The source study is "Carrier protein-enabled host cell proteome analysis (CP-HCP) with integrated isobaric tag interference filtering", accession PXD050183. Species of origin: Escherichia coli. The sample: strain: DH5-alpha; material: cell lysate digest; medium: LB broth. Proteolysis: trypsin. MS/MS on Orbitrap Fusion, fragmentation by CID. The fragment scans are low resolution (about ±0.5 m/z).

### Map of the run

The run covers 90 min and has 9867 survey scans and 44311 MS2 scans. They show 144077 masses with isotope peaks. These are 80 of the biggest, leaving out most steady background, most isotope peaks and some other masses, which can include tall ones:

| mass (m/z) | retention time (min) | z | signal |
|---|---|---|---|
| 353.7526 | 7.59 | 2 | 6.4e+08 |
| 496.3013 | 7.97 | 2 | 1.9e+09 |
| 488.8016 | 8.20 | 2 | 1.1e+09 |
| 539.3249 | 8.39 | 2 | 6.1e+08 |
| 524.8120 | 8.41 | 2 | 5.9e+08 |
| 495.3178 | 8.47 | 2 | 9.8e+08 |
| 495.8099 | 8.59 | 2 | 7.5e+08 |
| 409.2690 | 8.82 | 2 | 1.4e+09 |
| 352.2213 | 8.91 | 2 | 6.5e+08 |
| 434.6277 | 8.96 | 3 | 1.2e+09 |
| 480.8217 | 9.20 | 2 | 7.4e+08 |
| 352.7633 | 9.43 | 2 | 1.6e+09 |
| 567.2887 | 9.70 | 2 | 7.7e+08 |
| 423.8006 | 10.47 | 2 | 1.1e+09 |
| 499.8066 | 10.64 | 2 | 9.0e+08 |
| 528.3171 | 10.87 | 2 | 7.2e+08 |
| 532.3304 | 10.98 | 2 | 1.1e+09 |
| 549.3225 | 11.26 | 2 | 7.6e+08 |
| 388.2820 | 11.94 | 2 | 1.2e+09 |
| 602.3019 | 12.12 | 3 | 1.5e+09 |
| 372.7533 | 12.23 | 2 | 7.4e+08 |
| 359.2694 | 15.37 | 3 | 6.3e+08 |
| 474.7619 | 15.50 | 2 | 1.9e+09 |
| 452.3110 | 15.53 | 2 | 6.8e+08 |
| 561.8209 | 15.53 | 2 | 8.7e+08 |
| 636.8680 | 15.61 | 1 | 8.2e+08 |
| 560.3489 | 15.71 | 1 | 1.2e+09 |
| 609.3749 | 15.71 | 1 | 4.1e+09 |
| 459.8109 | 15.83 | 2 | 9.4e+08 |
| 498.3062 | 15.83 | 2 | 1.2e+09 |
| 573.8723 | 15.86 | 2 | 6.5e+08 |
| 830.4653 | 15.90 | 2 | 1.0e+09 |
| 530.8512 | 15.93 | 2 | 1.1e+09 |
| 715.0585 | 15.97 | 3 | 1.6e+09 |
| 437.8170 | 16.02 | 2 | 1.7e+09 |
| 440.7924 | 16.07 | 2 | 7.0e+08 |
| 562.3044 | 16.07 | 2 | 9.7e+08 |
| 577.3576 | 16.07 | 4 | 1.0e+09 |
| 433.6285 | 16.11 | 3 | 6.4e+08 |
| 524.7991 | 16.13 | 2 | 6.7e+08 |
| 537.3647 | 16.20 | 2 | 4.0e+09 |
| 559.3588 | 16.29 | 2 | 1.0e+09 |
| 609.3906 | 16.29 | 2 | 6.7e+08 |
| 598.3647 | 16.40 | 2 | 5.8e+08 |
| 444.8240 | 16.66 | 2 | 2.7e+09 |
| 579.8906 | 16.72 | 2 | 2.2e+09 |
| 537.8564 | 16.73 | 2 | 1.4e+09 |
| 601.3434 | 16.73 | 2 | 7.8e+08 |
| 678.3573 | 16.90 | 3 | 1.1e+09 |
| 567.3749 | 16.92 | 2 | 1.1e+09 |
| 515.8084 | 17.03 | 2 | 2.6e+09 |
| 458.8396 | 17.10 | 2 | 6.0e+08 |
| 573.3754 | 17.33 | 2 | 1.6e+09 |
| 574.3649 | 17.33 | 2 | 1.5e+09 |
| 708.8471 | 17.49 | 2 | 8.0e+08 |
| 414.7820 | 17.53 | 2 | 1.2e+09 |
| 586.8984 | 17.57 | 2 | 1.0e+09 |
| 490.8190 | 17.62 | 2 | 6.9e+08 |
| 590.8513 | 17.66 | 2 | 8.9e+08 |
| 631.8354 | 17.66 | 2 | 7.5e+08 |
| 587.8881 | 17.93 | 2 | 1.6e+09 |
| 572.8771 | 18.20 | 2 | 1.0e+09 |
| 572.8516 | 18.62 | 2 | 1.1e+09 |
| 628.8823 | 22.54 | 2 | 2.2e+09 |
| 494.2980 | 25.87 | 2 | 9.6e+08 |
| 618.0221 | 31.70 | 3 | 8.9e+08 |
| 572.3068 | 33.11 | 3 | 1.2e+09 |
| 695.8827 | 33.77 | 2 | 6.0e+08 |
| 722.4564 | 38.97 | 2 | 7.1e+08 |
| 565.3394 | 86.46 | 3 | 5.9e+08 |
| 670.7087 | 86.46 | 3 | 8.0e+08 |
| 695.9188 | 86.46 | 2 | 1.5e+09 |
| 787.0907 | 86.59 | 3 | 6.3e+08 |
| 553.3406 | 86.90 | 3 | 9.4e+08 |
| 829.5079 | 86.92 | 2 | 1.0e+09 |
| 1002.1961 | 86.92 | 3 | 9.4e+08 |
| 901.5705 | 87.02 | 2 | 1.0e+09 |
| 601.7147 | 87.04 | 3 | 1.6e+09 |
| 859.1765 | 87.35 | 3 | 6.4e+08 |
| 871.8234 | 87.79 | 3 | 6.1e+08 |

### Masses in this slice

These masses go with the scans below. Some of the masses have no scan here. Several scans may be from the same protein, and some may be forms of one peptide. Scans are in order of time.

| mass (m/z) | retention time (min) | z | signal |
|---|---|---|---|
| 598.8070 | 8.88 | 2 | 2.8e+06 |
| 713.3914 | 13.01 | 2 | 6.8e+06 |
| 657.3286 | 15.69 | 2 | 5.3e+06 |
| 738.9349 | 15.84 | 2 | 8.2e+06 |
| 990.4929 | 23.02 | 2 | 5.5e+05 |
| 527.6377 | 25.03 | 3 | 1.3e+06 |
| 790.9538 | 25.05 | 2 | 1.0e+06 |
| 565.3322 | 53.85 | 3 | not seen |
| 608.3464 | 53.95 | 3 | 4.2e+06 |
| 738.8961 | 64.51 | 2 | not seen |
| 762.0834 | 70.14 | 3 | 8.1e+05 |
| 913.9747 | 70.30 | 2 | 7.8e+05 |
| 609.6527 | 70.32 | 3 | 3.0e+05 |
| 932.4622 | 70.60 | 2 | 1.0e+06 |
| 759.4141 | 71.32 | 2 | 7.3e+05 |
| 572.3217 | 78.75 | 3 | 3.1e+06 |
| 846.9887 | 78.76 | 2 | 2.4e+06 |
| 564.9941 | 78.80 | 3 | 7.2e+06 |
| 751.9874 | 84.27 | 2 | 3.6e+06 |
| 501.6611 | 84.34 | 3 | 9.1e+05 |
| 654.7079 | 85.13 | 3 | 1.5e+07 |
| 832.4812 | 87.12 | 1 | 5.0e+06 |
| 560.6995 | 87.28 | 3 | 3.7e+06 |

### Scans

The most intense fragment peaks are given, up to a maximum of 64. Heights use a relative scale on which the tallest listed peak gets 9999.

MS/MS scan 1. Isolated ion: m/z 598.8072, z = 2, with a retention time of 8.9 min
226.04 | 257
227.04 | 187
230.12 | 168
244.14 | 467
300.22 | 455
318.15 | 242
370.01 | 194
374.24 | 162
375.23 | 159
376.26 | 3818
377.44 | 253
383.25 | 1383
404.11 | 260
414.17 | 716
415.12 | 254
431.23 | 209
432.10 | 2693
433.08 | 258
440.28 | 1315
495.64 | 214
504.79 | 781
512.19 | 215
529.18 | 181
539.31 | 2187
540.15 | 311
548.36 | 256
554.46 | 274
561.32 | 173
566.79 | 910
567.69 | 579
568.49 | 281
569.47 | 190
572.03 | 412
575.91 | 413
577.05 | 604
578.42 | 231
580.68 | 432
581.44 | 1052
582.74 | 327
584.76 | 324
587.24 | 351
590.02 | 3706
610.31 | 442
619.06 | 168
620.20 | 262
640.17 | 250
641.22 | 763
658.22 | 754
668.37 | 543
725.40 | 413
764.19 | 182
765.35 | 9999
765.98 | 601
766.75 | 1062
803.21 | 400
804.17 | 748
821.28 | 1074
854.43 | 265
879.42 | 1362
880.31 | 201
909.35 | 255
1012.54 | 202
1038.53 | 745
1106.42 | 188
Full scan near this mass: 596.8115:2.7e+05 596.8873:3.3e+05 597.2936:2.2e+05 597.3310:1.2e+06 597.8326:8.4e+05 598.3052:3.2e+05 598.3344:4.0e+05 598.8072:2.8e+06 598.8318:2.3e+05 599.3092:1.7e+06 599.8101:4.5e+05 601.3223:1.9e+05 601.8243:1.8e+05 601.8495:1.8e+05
Interpreted peaks:
376.26	y1
539.31	y2
668.37	y3
765.35	y4
383.25	y4^2
879.42	y5
440.28	y5^2
504.79	y6^2
548.36	y7^2
318.15	b3
432.10	b4
529.18	b5
658.22	b6
821.28	b7
300.22	b3-H2O
414.17	b4-H2O
512.19	b5-NH3
640.17	b6-H2O
641.22	b6-NH3
803.21	b7-H2O
804.17	b7-NH3
404.11	a4
590.02	parent-H2O^2
377.44	y1 isotope
433.08	b4 isotope
540.15	y2 isotope
880.31	y5 isotope
Likeliest peptide: TSENPEYK[+229.1629] 99%

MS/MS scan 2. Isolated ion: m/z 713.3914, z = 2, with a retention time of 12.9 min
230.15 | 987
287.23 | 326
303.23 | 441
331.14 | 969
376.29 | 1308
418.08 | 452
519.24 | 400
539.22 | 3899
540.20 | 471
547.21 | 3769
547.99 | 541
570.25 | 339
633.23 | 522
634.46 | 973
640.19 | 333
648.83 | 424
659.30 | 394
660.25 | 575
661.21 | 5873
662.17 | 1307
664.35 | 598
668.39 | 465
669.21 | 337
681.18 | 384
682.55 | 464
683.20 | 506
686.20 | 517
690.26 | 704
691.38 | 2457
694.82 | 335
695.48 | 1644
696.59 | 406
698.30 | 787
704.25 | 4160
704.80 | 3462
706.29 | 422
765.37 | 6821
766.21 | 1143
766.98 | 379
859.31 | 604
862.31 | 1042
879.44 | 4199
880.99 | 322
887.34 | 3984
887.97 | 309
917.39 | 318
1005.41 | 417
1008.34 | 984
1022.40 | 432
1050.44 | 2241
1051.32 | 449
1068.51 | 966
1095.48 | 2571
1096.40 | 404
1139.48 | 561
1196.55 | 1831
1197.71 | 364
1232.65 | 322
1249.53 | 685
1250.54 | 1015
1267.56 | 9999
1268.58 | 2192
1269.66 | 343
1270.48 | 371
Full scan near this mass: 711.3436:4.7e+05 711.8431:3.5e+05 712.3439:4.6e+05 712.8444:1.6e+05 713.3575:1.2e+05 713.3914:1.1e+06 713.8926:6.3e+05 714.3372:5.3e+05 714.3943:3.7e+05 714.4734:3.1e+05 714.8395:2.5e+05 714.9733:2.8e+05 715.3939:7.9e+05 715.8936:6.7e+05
Against scan 1, this peptide measures about 229.17 Da heavier. The peaks in common include scan 1's y1, y2, y3, y4 and y5. Shifted by that mass: scan 1's b3 to 547.21, b4 to 661.21, b6 to 887.34, b7 to 1050.44.
Interpreted peaks:
376.29	y1
539.22	y2
668.39	y3
765.37	y4
879.44	y5
1008.34	y6
1095.48	y7
331.14	b1
418.08	b2
547.21	b3
661.21	b4
887.34	b6
1050.44	b7
862.31	y5-NH3
303.23	a1
519.24	a3
633.23	a4
1022.40	a7
704.25	parent-H2O^2
540.20	y2 isotope
662.17	b4 isotope
766.21	y4 isotope
1051.32	b7 isotope
1096.40	y7 isotope
Likeliest peptide: [+229.1629]-TSENPEYK[+229.1629] 99%

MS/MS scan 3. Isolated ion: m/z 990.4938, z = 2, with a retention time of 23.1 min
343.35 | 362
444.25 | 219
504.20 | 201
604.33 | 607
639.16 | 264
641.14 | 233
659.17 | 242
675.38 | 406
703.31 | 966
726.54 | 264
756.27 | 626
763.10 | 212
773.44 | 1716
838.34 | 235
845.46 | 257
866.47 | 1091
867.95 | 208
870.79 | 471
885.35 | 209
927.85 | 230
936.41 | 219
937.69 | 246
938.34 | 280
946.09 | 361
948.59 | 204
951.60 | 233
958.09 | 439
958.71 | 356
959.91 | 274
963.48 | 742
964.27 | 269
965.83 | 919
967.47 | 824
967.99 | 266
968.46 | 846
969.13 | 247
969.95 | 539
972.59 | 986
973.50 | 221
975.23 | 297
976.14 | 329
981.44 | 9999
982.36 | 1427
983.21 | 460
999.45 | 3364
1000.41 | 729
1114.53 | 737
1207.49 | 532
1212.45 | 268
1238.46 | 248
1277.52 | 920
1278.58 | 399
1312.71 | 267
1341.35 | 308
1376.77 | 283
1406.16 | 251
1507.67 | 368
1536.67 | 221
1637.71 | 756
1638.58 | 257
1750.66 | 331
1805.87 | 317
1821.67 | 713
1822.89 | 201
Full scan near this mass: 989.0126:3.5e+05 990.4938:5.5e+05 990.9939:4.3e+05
Interpreted peaks:
773.44	y7
999.45	y9
1114.53	y10
1277.52	y11
1376.77	y12
1536.67	y13
1637.71	y14
343.35	b1
444.25	b2
604.33	b3
703.31	b4
866.47	b5
1207.49	b8
1507.67	b11
1805.87	b14
756.27	y7-NH3
885.35	y8-NH3
963.48	b6-H2O
675.38	a4
1000.41	y9 isotope
1278.58	y11 isotope
1638.58	y14 isotope
Likeliest peptide: [+229.1629]-ITC[+57.0215]VYDPENGENIAR 99%

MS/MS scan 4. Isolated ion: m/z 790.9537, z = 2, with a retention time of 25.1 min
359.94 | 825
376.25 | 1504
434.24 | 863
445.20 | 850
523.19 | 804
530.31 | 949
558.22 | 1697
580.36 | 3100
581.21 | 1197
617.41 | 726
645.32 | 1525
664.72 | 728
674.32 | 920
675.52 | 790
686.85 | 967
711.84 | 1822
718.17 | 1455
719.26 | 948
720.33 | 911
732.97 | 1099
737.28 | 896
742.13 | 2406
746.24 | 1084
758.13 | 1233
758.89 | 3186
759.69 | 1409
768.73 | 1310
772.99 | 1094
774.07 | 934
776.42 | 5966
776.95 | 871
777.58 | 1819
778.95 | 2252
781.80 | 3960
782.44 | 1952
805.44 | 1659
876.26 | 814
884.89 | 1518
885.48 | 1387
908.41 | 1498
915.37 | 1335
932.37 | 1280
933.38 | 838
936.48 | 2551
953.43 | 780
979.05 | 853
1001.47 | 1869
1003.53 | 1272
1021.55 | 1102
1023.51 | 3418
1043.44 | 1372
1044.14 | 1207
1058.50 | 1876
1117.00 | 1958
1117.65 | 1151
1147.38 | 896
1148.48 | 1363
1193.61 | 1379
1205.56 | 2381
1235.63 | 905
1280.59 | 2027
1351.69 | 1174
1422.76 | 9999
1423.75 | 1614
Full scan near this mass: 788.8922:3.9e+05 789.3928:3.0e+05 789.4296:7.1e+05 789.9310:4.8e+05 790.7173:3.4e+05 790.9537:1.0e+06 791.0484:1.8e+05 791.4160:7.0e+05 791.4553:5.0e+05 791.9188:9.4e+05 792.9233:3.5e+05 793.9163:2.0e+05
Interpreted peaks:
376.25	y1
523.19	y2
580.36	y3
776.42	y5
936.48	y6
1023.51	y7
1193.61	y9
1280.59	y10
445.20	b3
558.22	b4
645.32	b5
805.44	b6
1001.47	b8
1058.50	b9
1205.56	b10
530.31	a4
617.41	a5
781.80	parent-H2O^2
581.21	y3 isotope
Likeliest peptide: [+229.1629]-ASGLSC[+57.0215]PVGFK[+229.1629] 99%

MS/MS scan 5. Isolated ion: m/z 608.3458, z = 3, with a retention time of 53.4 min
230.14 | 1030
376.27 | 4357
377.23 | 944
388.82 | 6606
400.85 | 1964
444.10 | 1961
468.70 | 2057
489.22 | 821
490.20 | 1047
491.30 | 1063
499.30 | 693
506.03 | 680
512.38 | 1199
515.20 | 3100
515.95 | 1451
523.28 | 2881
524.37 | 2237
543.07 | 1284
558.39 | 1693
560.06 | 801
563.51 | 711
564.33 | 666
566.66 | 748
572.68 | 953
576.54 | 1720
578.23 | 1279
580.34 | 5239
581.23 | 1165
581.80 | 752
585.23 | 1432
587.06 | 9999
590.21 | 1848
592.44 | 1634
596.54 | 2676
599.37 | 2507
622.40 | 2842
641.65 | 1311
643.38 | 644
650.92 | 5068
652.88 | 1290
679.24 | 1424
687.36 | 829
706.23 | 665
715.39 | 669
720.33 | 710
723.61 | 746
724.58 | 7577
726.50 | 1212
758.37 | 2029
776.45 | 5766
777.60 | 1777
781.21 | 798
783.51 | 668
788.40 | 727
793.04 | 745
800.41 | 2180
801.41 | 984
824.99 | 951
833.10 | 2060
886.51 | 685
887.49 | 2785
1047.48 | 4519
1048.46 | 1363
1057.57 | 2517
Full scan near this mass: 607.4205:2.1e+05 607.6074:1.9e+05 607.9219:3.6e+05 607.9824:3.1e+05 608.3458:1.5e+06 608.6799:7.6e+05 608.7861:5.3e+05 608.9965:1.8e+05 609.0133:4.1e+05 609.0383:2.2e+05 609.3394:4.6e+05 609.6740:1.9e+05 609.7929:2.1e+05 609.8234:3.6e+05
Relative to scan 4, the neutral mass is about 242.12 Da heavier. Recurring here: scan 4's y1, y2, y3 and y5. Moved by the same mass: that scan's b3 to 687.36 (b5 here), b4 to 800.41 (b6 here), b5 to 887.49 (b7 here), b6 to 1047.48 (b8 here).
Interpreted peaks:
376.27	y1
523.28	y2
580.34	y3
776.45	y5
388.82	y5^2
468.70	y6^2
512.38	y7^2
687.36	b5
800.41	b6
400.85	b6^2
887.49	b7
1047.48	b8
572.68	b9^2
622.40	b10^2
650.92	b11^2
724.58	b12^2
715.39	b12-H2O^2
515.20	b8-H2O^2 or a3
377.23	y1 isotope
581.23	y3 isotope
777.60	y5 isotope
801.41	b6 isotope
1048.46	b8 isotope
Likeliest peptide: [+229.1629]-ELASGLSC[+57.0215]PVGFK[+229.1629] 99%

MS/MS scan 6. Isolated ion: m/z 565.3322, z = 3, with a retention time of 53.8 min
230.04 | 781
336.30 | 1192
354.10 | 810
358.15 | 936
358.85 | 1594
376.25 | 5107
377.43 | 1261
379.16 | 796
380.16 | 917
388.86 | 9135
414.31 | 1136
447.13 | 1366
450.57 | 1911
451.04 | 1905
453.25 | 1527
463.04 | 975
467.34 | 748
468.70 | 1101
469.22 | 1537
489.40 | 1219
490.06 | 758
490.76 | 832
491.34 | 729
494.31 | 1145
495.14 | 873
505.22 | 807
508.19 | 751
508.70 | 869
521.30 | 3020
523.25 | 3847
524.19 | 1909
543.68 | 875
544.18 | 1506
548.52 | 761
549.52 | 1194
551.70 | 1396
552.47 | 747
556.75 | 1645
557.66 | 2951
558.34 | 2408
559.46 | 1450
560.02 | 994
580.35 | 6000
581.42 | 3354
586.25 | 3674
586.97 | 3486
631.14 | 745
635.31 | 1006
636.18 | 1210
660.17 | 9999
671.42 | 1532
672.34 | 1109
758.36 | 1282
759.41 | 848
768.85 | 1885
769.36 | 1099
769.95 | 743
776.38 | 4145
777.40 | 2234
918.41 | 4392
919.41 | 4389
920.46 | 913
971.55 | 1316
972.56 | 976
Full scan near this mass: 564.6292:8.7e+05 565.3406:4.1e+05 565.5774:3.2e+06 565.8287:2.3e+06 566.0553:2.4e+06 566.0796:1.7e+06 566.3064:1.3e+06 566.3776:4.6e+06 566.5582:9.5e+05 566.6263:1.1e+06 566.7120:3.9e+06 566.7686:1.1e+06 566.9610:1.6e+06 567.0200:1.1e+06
Compared with scan 4, this peptide measures about 113.08 Da heavier. Shared peaks include that scan's y1, y2, y3 and y5. Shifted by that mass: that scan's b3 to 558.34 (b4 here), b4 to 671.42 (b5 here), b6 to 918.41 (b7 here).
Interpreted peaks:
376.25	y1
523.25	y2
580.35	y3
776.38	y5
388.86	y5^2
469.22	y6^2
414.31	b2
558.34	b4
671.42	b5
918.41	b7
508.19	b8^2
586.25	b10^2
660.17	b11^2
758.36	b6 or y5-H2O
377.43	y1 isotope
777.40	y5 isotope
Likeliest peptide: [+229.1629]-LASGLSC[+57.0215]PVGFK[+229.1629] 99%

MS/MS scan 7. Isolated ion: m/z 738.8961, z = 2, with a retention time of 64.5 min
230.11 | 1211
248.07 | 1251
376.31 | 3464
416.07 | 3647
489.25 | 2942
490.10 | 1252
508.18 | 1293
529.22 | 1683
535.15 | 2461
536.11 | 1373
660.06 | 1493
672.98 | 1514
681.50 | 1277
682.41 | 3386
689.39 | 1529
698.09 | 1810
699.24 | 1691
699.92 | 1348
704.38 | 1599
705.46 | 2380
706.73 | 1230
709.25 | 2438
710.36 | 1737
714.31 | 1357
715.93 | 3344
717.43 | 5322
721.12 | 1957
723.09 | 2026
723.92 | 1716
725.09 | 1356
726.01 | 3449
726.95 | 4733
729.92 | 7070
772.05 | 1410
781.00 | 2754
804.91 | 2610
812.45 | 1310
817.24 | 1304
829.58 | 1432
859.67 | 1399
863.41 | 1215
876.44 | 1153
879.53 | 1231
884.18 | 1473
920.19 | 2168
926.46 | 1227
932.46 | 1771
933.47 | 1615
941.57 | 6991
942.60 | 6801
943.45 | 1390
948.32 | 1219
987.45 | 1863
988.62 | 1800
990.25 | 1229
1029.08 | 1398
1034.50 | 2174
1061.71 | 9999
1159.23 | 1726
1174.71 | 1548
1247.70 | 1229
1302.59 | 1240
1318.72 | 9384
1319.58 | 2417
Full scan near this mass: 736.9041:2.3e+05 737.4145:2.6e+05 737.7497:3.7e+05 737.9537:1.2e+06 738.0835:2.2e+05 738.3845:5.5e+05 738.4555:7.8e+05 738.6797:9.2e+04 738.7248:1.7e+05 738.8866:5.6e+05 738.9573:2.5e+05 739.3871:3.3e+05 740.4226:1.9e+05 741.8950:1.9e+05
Interpreted peaks:
817.24	y8
948.32	y9
1061.71	y10
529.22	b3
660.06	b4
990.25	b7
1302.59	b11
416.07	y4 or b2
729.92	parent-H2O^2
Likeliest peptide: [+229.1629]-ADLMSWGAIGAR 99%

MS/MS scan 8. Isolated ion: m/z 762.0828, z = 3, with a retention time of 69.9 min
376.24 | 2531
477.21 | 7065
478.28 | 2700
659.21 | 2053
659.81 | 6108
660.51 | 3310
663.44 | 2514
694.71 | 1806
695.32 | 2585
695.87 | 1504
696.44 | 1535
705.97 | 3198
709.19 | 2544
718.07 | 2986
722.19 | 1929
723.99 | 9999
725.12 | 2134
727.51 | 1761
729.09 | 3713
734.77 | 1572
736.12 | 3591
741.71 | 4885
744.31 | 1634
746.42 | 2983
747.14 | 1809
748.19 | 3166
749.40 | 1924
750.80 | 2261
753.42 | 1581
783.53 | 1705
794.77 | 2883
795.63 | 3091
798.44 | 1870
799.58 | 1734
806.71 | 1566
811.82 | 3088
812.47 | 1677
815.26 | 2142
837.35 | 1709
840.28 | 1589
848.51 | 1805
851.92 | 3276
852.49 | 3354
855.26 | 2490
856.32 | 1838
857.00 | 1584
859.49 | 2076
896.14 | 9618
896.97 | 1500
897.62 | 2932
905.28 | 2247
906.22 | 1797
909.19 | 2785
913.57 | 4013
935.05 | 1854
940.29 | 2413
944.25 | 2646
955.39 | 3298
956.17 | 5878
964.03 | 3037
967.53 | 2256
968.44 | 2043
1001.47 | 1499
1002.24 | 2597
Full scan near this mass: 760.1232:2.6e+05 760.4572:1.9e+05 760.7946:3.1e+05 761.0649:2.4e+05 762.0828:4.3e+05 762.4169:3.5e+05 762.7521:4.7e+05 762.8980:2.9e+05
Interpreted peaks: no assignments
Likeliest peptide: no confident match

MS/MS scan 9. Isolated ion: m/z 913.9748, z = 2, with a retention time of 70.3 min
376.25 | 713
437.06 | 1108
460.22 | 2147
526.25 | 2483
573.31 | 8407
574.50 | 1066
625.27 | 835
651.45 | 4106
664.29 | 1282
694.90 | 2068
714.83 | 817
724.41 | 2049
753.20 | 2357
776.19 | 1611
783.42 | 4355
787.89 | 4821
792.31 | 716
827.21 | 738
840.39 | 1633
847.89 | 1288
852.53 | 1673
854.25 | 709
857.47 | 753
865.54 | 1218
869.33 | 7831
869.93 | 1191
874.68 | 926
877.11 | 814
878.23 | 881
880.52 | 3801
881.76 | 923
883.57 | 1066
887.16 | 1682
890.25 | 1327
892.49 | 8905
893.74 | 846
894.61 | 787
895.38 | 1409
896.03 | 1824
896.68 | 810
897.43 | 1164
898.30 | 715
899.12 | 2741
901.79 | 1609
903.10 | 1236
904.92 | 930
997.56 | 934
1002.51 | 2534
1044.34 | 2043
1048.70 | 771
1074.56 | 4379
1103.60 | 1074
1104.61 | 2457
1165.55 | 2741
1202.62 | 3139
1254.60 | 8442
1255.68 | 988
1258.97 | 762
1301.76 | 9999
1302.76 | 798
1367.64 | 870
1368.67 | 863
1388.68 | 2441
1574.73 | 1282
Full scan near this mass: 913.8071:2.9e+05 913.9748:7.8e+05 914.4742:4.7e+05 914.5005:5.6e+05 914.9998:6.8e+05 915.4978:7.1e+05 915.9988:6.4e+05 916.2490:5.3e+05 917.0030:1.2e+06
Interpreted peaks:
526.25	y5
625.27	y6
753.20	y7
1044.34	y10
1254.60	y12
1367.64	y13
460.22	b2
573.31	b3
783.42	b5
840.39	b6
1074.56	b8
1202.62	b9
1301.76	b10
1388.68	b11
1574.73	b13
904.92	parent-H2O^2
574.50	b3 isotope
1255.68	y12 isotope
1302.76	b10 isotope
1368.67	y13 isotope
Likeliest peptide: [+229.1629]-TELPIGAYQVSGEYA 99%

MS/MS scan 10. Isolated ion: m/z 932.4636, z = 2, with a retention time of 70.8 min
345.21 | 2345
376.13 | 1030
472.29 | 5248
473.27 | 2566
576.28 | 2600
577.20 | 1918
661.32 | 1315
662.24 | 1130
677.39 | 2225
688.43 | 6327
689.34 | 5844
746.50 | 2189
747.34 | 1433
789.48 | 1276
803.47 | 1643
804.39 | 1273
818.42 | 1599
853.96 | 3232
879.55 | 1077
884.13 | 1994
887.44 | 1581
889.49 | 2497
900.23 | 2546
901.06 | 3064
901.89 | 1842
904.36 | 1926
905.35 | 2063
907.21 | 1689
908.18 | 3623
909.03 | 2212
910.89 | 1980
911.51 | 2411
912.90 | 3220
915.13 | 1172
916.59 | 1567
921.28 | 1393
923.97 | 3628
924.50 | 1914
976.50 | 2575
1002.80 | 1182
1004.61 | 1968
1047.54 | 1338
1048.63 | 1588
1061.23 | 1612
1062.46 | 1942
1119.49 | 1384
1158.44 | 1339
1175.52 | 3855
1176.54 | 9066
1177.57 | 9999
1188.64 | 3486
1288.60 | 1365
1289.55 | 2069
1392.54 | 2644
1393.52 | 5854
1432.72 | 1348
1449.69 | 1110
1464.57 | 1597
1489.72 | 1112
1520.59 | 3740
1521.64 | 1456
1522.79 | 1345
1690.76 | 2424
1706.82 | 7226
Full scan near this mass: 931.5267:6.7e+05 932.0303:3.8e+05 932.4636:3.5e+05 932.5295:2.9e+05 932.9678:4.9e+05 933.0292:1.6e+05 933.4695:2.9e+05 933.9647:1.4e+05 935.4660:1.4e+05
Interpreted peaks:
472.29	y4
688.43	y6
803.47	y7
1175.52	y10
1288.60	y11
345.21	b1
576.28	b3
746.50	b5
1176.54	b8
1392.54	b10
1158.44	b8-H2O
661.32	a4
904.36	a6
Likeliest peptide: [+229.1629]-DAC[+57.0215]IGWEDTDALLR 99%

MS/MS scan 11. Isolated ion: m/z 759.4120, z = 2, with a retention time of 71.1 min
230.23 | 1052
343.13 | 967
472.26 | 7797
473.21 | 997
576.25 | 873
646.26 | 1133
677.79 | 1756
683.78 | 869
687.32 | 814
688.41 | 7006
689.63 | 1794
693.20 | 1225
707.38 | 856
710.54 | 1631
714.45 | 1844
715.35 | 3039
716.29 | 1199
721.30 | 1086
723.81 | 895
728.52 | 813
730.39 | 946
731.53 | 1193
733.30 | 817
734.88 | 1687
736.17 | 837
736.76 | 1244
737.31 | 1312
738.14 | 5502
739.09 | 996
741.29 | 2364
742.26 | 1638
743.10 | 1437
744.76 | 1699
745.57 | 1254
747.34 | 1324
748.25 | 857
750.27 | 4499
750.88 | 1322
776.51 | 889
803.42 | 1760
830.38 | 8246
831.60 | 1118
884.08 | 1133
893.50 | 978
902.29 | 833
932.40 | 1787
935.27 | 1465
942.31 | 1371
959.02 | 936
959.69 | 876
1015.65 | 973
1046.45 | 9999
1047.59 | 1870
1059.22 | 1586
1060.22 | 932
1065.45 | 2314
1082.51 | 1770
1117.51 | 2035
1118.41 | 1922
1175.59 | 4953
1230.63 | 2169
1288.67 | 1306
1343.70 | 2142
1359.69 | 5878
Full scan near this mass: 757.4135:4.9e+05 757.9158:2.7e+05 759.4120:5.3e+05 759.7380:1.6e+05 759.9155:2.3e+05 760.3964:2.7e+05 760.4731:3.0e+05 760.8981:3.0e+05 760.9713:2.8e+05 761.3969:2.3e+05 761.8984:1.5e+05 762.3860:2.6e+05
Relative to scan 10, this peptide measures about 346.10 Da lighter. Recurring here: scan 10's y4, y6, y7 and y10. Moved by the same mass: scan 10's b8 to 830.38 (b5 here), b10 to 1046.45 (b7 here).
Interpreted peaks:
472.26	y4
688.41	y6
803.42	y7
932.40	y8
1175.59	y10
343.13	b1
715.35	b4
830.38	b5
1046.45	b7
1117.51	b8
1230.63	b9
1343.70	b10
687.32	a4
750.27	parent-H2O^2
473.21	y4 isotope
716.29	b4 isotope
1047.59	b7 isotope
Likeliest peptide: [+229.1629]-IGWEDTDALLR 99%

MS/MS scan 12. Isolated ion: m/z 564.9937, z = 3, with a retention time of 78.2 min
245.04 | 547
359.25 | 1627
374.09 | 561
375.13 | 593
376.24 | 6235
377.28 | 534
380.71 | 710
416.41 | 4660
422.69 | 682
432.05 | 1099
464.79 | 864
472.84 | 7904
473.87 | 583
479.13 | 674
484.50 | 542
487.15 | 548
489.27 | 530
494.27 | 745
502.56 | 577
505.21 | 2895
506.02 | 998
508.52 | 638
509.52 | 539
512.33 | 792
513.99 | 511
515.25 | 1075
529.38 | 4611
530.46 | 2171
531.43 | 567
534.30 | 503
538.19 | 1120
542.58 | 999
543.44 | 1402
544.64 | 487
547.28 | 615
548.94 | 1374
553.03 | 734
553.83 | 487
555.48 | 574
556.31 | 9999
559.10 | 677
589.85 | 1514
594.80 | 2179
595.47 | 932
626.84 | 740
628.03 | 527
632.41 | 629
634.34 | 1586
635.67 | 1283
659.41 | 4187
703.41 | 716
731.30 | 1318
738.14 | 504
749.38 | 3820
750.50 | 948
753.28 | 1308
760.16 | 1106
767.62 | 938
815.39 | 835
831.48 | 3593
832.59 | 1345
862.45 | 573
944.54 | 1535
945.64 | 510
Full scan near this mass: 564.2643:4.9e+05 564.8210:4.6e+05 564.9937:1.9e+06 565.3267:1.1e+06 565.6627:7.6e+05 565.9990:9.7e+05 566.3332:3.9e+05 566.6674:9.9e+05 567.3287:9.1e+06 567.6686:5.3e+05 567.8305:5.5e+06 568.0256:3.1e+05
Interpreted peaks:
376.24	y1
505.21	y2
634.34	y3
749.38	y4
375.13	y4^2
862.45	y5
632.41	b4
703.41	b5
380.71	b6^2
831.48	b7
416.41	b7^2
944.54	b8
472.84	b8^2
594.80	b10^2
359.25	y1-NH3
731.30	y4-H2O
506.02	y2 isotope
750.50	y4 isotope
832.59	b7 isotope
945.64	b8 isotope
Likeliest peptide: [+229.1629]-FAALAGAIDEEK[+229.1629] 99%

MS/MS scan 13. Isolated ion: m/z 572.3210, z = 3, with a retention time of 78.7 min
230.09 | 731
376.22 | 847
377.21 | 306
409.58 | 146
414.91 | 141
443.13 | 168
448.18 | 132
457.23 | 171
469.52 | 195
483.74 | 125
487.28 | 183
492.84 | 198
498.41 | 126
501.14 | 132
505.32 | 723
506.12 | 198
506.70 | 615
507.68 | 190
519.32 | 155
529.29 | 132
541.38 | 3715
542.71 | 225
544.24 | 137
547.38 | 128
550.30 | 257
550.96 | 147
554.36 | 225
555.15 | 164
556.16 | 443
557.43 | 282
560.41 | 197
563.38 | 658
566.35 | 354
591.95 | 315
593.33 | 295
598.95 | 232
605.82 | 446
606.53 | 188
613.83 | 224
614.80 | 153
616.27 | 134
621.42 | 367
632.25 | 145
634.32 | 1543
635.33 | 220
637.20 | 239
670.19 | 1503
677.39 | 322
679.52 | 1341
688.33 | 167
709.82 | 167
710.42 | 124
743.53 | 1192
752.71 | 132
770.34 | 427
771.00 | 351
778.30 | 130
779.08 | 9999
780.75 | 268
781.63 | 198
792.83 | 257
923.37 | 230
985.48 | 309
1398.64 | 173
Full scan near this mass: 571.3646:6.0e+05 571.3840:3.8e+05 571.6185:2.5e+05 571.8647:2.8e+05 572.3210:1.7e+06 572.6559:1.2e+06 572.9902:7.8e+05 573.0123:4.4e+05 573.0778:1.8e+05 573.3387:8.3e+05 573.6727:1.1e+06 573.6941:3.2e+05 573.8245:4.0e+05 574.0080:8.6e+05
Compared with scan 12, this peptide measures about 21.98 Da heavier. The peaks in common include that scan's y1, y2 and y3. Shifted by that mass, divided by the ion's charge: that scan's b10^2 to 605.82.
Interpreted peaks:
376.22	y1
505.32	y2
634.32	y3
506.70	y7^2
542.71	y8^2
598.95	y9^2
541.38	b9^2
605.82	b10^2
670.19	b11^2 or y11^2
566.35	parent-H2O^3
506.12	y2 isotope
635.33	y3 isotope
Likeliest peptide: [+229.1629]-FAALAGAIDEEK[+229.1629] with a sodium ion in place of a proton (+21.982 Da) (unlocalised) 90%

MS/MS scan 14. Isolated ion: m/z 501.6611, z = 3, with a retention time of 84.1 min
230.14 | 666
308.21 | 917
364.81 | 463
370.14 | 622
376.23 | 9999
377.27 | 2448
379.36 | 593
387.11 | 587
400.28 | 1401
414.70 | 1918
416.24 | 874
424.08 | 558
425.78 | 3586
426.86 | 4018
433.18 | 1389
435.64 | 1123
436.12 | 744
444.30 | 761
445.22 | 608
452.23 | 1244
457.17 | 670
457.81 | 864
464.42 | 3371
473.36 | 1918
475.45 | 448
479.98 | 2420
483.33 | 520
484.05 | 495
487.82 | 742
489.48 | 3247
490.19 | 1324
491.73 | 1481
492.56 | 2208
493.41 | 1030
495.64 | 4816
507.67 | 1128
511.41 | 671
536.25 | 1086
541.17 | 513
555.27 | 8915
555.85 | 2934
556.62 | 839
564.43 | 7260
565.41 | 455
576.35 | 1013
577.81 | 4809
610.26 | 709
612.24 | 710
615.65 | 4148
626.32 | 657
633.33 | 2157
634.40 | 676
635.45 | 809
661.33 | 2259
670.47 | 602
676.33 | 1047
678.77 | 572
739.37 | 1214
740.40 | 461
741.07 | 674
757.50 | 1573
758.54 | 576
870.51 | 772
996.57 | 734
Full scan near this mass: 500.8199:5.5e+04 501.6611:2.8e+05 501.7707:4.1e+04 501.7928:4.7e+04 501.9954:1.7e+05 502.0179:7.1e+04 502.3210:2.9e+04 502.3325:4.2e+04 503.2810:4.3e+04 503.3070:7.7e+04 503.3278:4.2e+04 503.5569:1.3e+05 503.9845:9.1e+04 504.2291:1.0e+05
Interpreted peaks:
376.23	y1
489.48	y2
576.35	y3
633.33	y4
670.47	b4
757.50	b5
379.36	b5^2
870.51	b6
435.64	b6^2
464.42	b7^2
507.67	b8^2
564.43	b9^2
739.37	b5-H2O
426.86	b6-H2O^2
996.57	b8-H2O
555.27	b9-H2O^2
400.28	a2
495.64	parent-H2O^3
377.27	y1 isotope
634.40	y4 isotope
740.40	b5-H2O isotope
758.54	b5 isotope
Likeliest peptide: [+229.1629]-VVLESLGSIK[+229.1629] 99%

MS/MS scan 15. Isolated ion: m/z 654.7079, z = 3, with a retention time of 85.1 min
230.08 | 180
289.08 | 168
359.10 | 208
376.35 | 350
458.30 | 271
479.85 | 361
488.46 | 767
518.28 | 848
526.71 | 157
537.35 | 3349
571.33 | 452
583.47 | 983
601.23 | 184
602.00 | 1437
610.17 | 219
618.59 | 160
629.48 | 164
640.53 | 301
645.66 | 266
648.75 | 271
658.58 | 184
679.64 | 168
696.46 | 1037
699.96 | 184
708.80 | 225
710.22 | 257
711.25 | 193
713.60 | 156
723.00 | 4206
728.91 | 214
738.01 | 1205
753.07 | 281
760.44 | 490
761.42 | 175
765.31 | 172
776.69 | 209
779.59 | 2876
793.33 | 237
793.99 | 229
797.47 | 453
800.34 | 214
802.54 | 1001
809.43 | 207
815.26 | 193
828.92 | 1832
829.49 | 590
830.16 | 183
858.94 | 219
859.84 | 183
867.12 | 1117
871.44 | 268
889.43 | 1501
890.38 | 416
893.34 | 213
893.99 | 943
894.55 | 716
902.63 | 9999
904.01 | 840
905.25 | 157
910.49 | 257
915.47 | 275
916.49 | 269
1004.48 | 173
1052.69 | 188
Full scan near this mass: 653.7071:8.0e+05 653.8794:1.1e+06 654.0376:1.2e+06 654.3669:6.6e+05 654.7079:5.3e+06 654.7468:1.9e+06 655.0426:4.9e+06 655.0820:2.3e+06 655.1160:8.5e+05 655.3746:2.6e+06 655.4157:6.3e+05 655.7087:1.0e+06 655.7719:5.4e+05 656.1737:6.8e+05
Interpreted peaks:
518.28	y4
760.44	y6
889.43	y7
1004.48	y8
738.01	y10^2
802.54	y11^2
359.10	b1
479.85	b4^2
537.35	b5^2
602.00	b6^2
723.00	b8^2
779.59	b9^2
828.92	b10^2
894.55	b11^2
871.44	y7-H2O
583.47	b3-H2O
761.42	y6 isotope
890.38	y7 isotope
Likeliest peptide: [+229.1629]-EELK[+229.1629]DELEIVMR 99%

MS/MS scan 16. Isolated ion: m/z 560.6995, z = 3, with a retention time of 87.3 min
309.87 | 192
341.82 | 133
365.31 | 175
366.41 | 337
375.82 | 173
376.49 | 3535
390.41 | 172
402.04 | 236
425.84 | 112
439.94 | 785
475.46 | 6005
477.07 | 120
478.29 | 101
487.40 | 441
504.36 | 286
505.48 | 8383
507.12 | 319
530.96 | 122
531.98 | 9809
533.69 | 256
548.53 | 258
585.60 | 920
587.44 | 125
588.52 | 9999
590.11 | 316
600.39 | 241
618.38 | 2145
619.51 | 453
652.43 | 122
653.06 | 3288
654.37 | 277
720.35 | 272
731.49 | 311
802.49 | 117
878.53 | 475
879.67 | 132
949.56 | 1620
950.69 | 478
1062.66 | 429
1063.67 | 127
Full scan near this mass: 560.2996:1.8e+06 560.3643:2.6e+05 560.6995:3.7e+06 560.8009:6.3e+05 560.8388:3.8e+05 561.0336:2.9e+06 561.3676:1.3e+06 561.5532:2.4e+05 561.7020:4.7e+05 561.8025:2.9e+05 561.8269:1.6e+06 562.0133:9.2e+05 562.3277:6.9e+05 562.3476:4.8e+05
Interpreted peaks:
376.49	y1
505.48	y2
618.38	y3
731.49	y4
366.41	y4^2
802.49	y5
402.04	y5^2
548.53	y8^2
585.60	b3
878.53	b6
439.94	b6^2
949.56	b7
475.46	b7^2
1062.66	b8
531.98	b8^2
588.52	b9^2
653.06	b10^2
487.40	y2-H2O
600.39	y3-H2O
619.51	y3 isotope
879.67	b6 isotope
950.69	b7 isotope
1063.67	b8 isotope
Likeliest peptide: [+229.1629]-ELLPPVALLEK[+229.1629] 99%

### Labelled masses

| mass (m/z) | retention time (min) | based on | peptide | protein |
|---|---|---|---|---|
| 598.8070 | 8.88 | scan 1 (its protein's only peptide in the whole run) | TSENPEYK[+229.1629] | gloA (rests on one peptide) |
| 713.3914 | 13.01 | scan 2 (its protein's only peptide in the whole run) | [+229.1629]-TSENPEYK[+229.1629] | gloA (rests on one peptide) |
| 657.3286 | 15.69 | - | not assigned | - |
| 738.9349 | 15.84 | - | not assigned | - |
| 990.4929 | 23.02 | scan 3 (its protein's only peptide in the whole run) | [+229.1629]-ITC[+57.0215]VYDPENGENIAR | nanY (rests on one peptide) |
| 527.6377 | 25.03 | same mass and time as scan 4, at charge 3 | [+229.1629]-ASGLSC[+57.0215]PVGFK[+229.1629] | aroG |
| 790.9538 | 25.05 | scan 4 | [+229.1629]-ASGLSC[+57.0215]PVGFK[+229.1629] | aroG |
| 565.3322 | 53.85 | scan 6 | [+229.1629]-LASGLSC[+57.0215]PVGFK[+229.1629] | aroG |
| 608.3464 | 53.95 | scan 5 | [+229.1629]-ELASGLSC[+57.0215]PVGFK[+229.1629] | aroG |
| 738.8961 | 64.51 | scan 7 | [+229.1629]-ADLMSWGAIGAR | aroG |
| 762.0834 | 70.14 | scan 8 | not assigned | - |
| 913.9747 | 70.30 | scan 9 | [+229.1629]-TELPIGAYQVSGEYA | hemB |
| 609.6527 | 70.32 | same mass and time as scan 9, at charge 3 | [+229.1629]-TELPIGAYQVSGEYA | hemB |
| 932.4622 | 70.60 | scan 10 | [+229.1629]-DAC[+57.0215]IGWEDTDALLR | aroG |
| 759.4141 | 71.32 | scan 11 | [+229.1629]-IGWEDTDALLR | aroG |
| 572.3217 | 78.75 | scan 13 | [+229.1629]-FAALAGAIDEEK[+229.1629] with a sodium ion in place of a proton (+21.982 Da) (unlocalised) | hemB |
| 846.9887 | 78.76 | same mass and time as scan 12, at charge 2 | [+229.1629]-FAALAGAIDEEK[+229.1629] | hemB |
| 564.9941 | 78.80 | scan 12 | [+229.1629]-FAALAGAIDEEK[+229.1629] | hemB |
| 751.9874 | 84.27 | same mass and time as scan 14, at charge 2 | [+229.1629]-VVLESLGSIK[+229.1629] | hemB |
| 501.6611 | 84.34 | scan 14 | [+229.1629]-VVLESLGSIK[+229.1629] | hemB |
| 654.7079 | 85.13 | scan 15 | [+229.1629]-EELK[+229.1629]DELEIVMR | aroG |
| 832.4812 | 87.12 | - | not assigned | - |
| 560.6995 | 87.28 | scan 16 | [+229.1629]-ELLPPVALLEK[+229.1629] | aroG |

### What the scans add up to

- Scans 4, 5, 6, 7, 10, 11, 15 and 16: 8 peptides of Phospho-2-dehydro-3-deoxyheptonate aldolase, Phe-sensitive (aroG, P0AB92). These scans cover residues 15-25, 81-92, 154-165, 174-186 and 326-339 of its 350 residues.
- Scans 9, 12, 13 and 14: 3 peptides of Delta-aminolevulinic acid dehydratase (hemB, P0ACB2). These scans cover residues 263-277 and 281-302 of its 324 residues.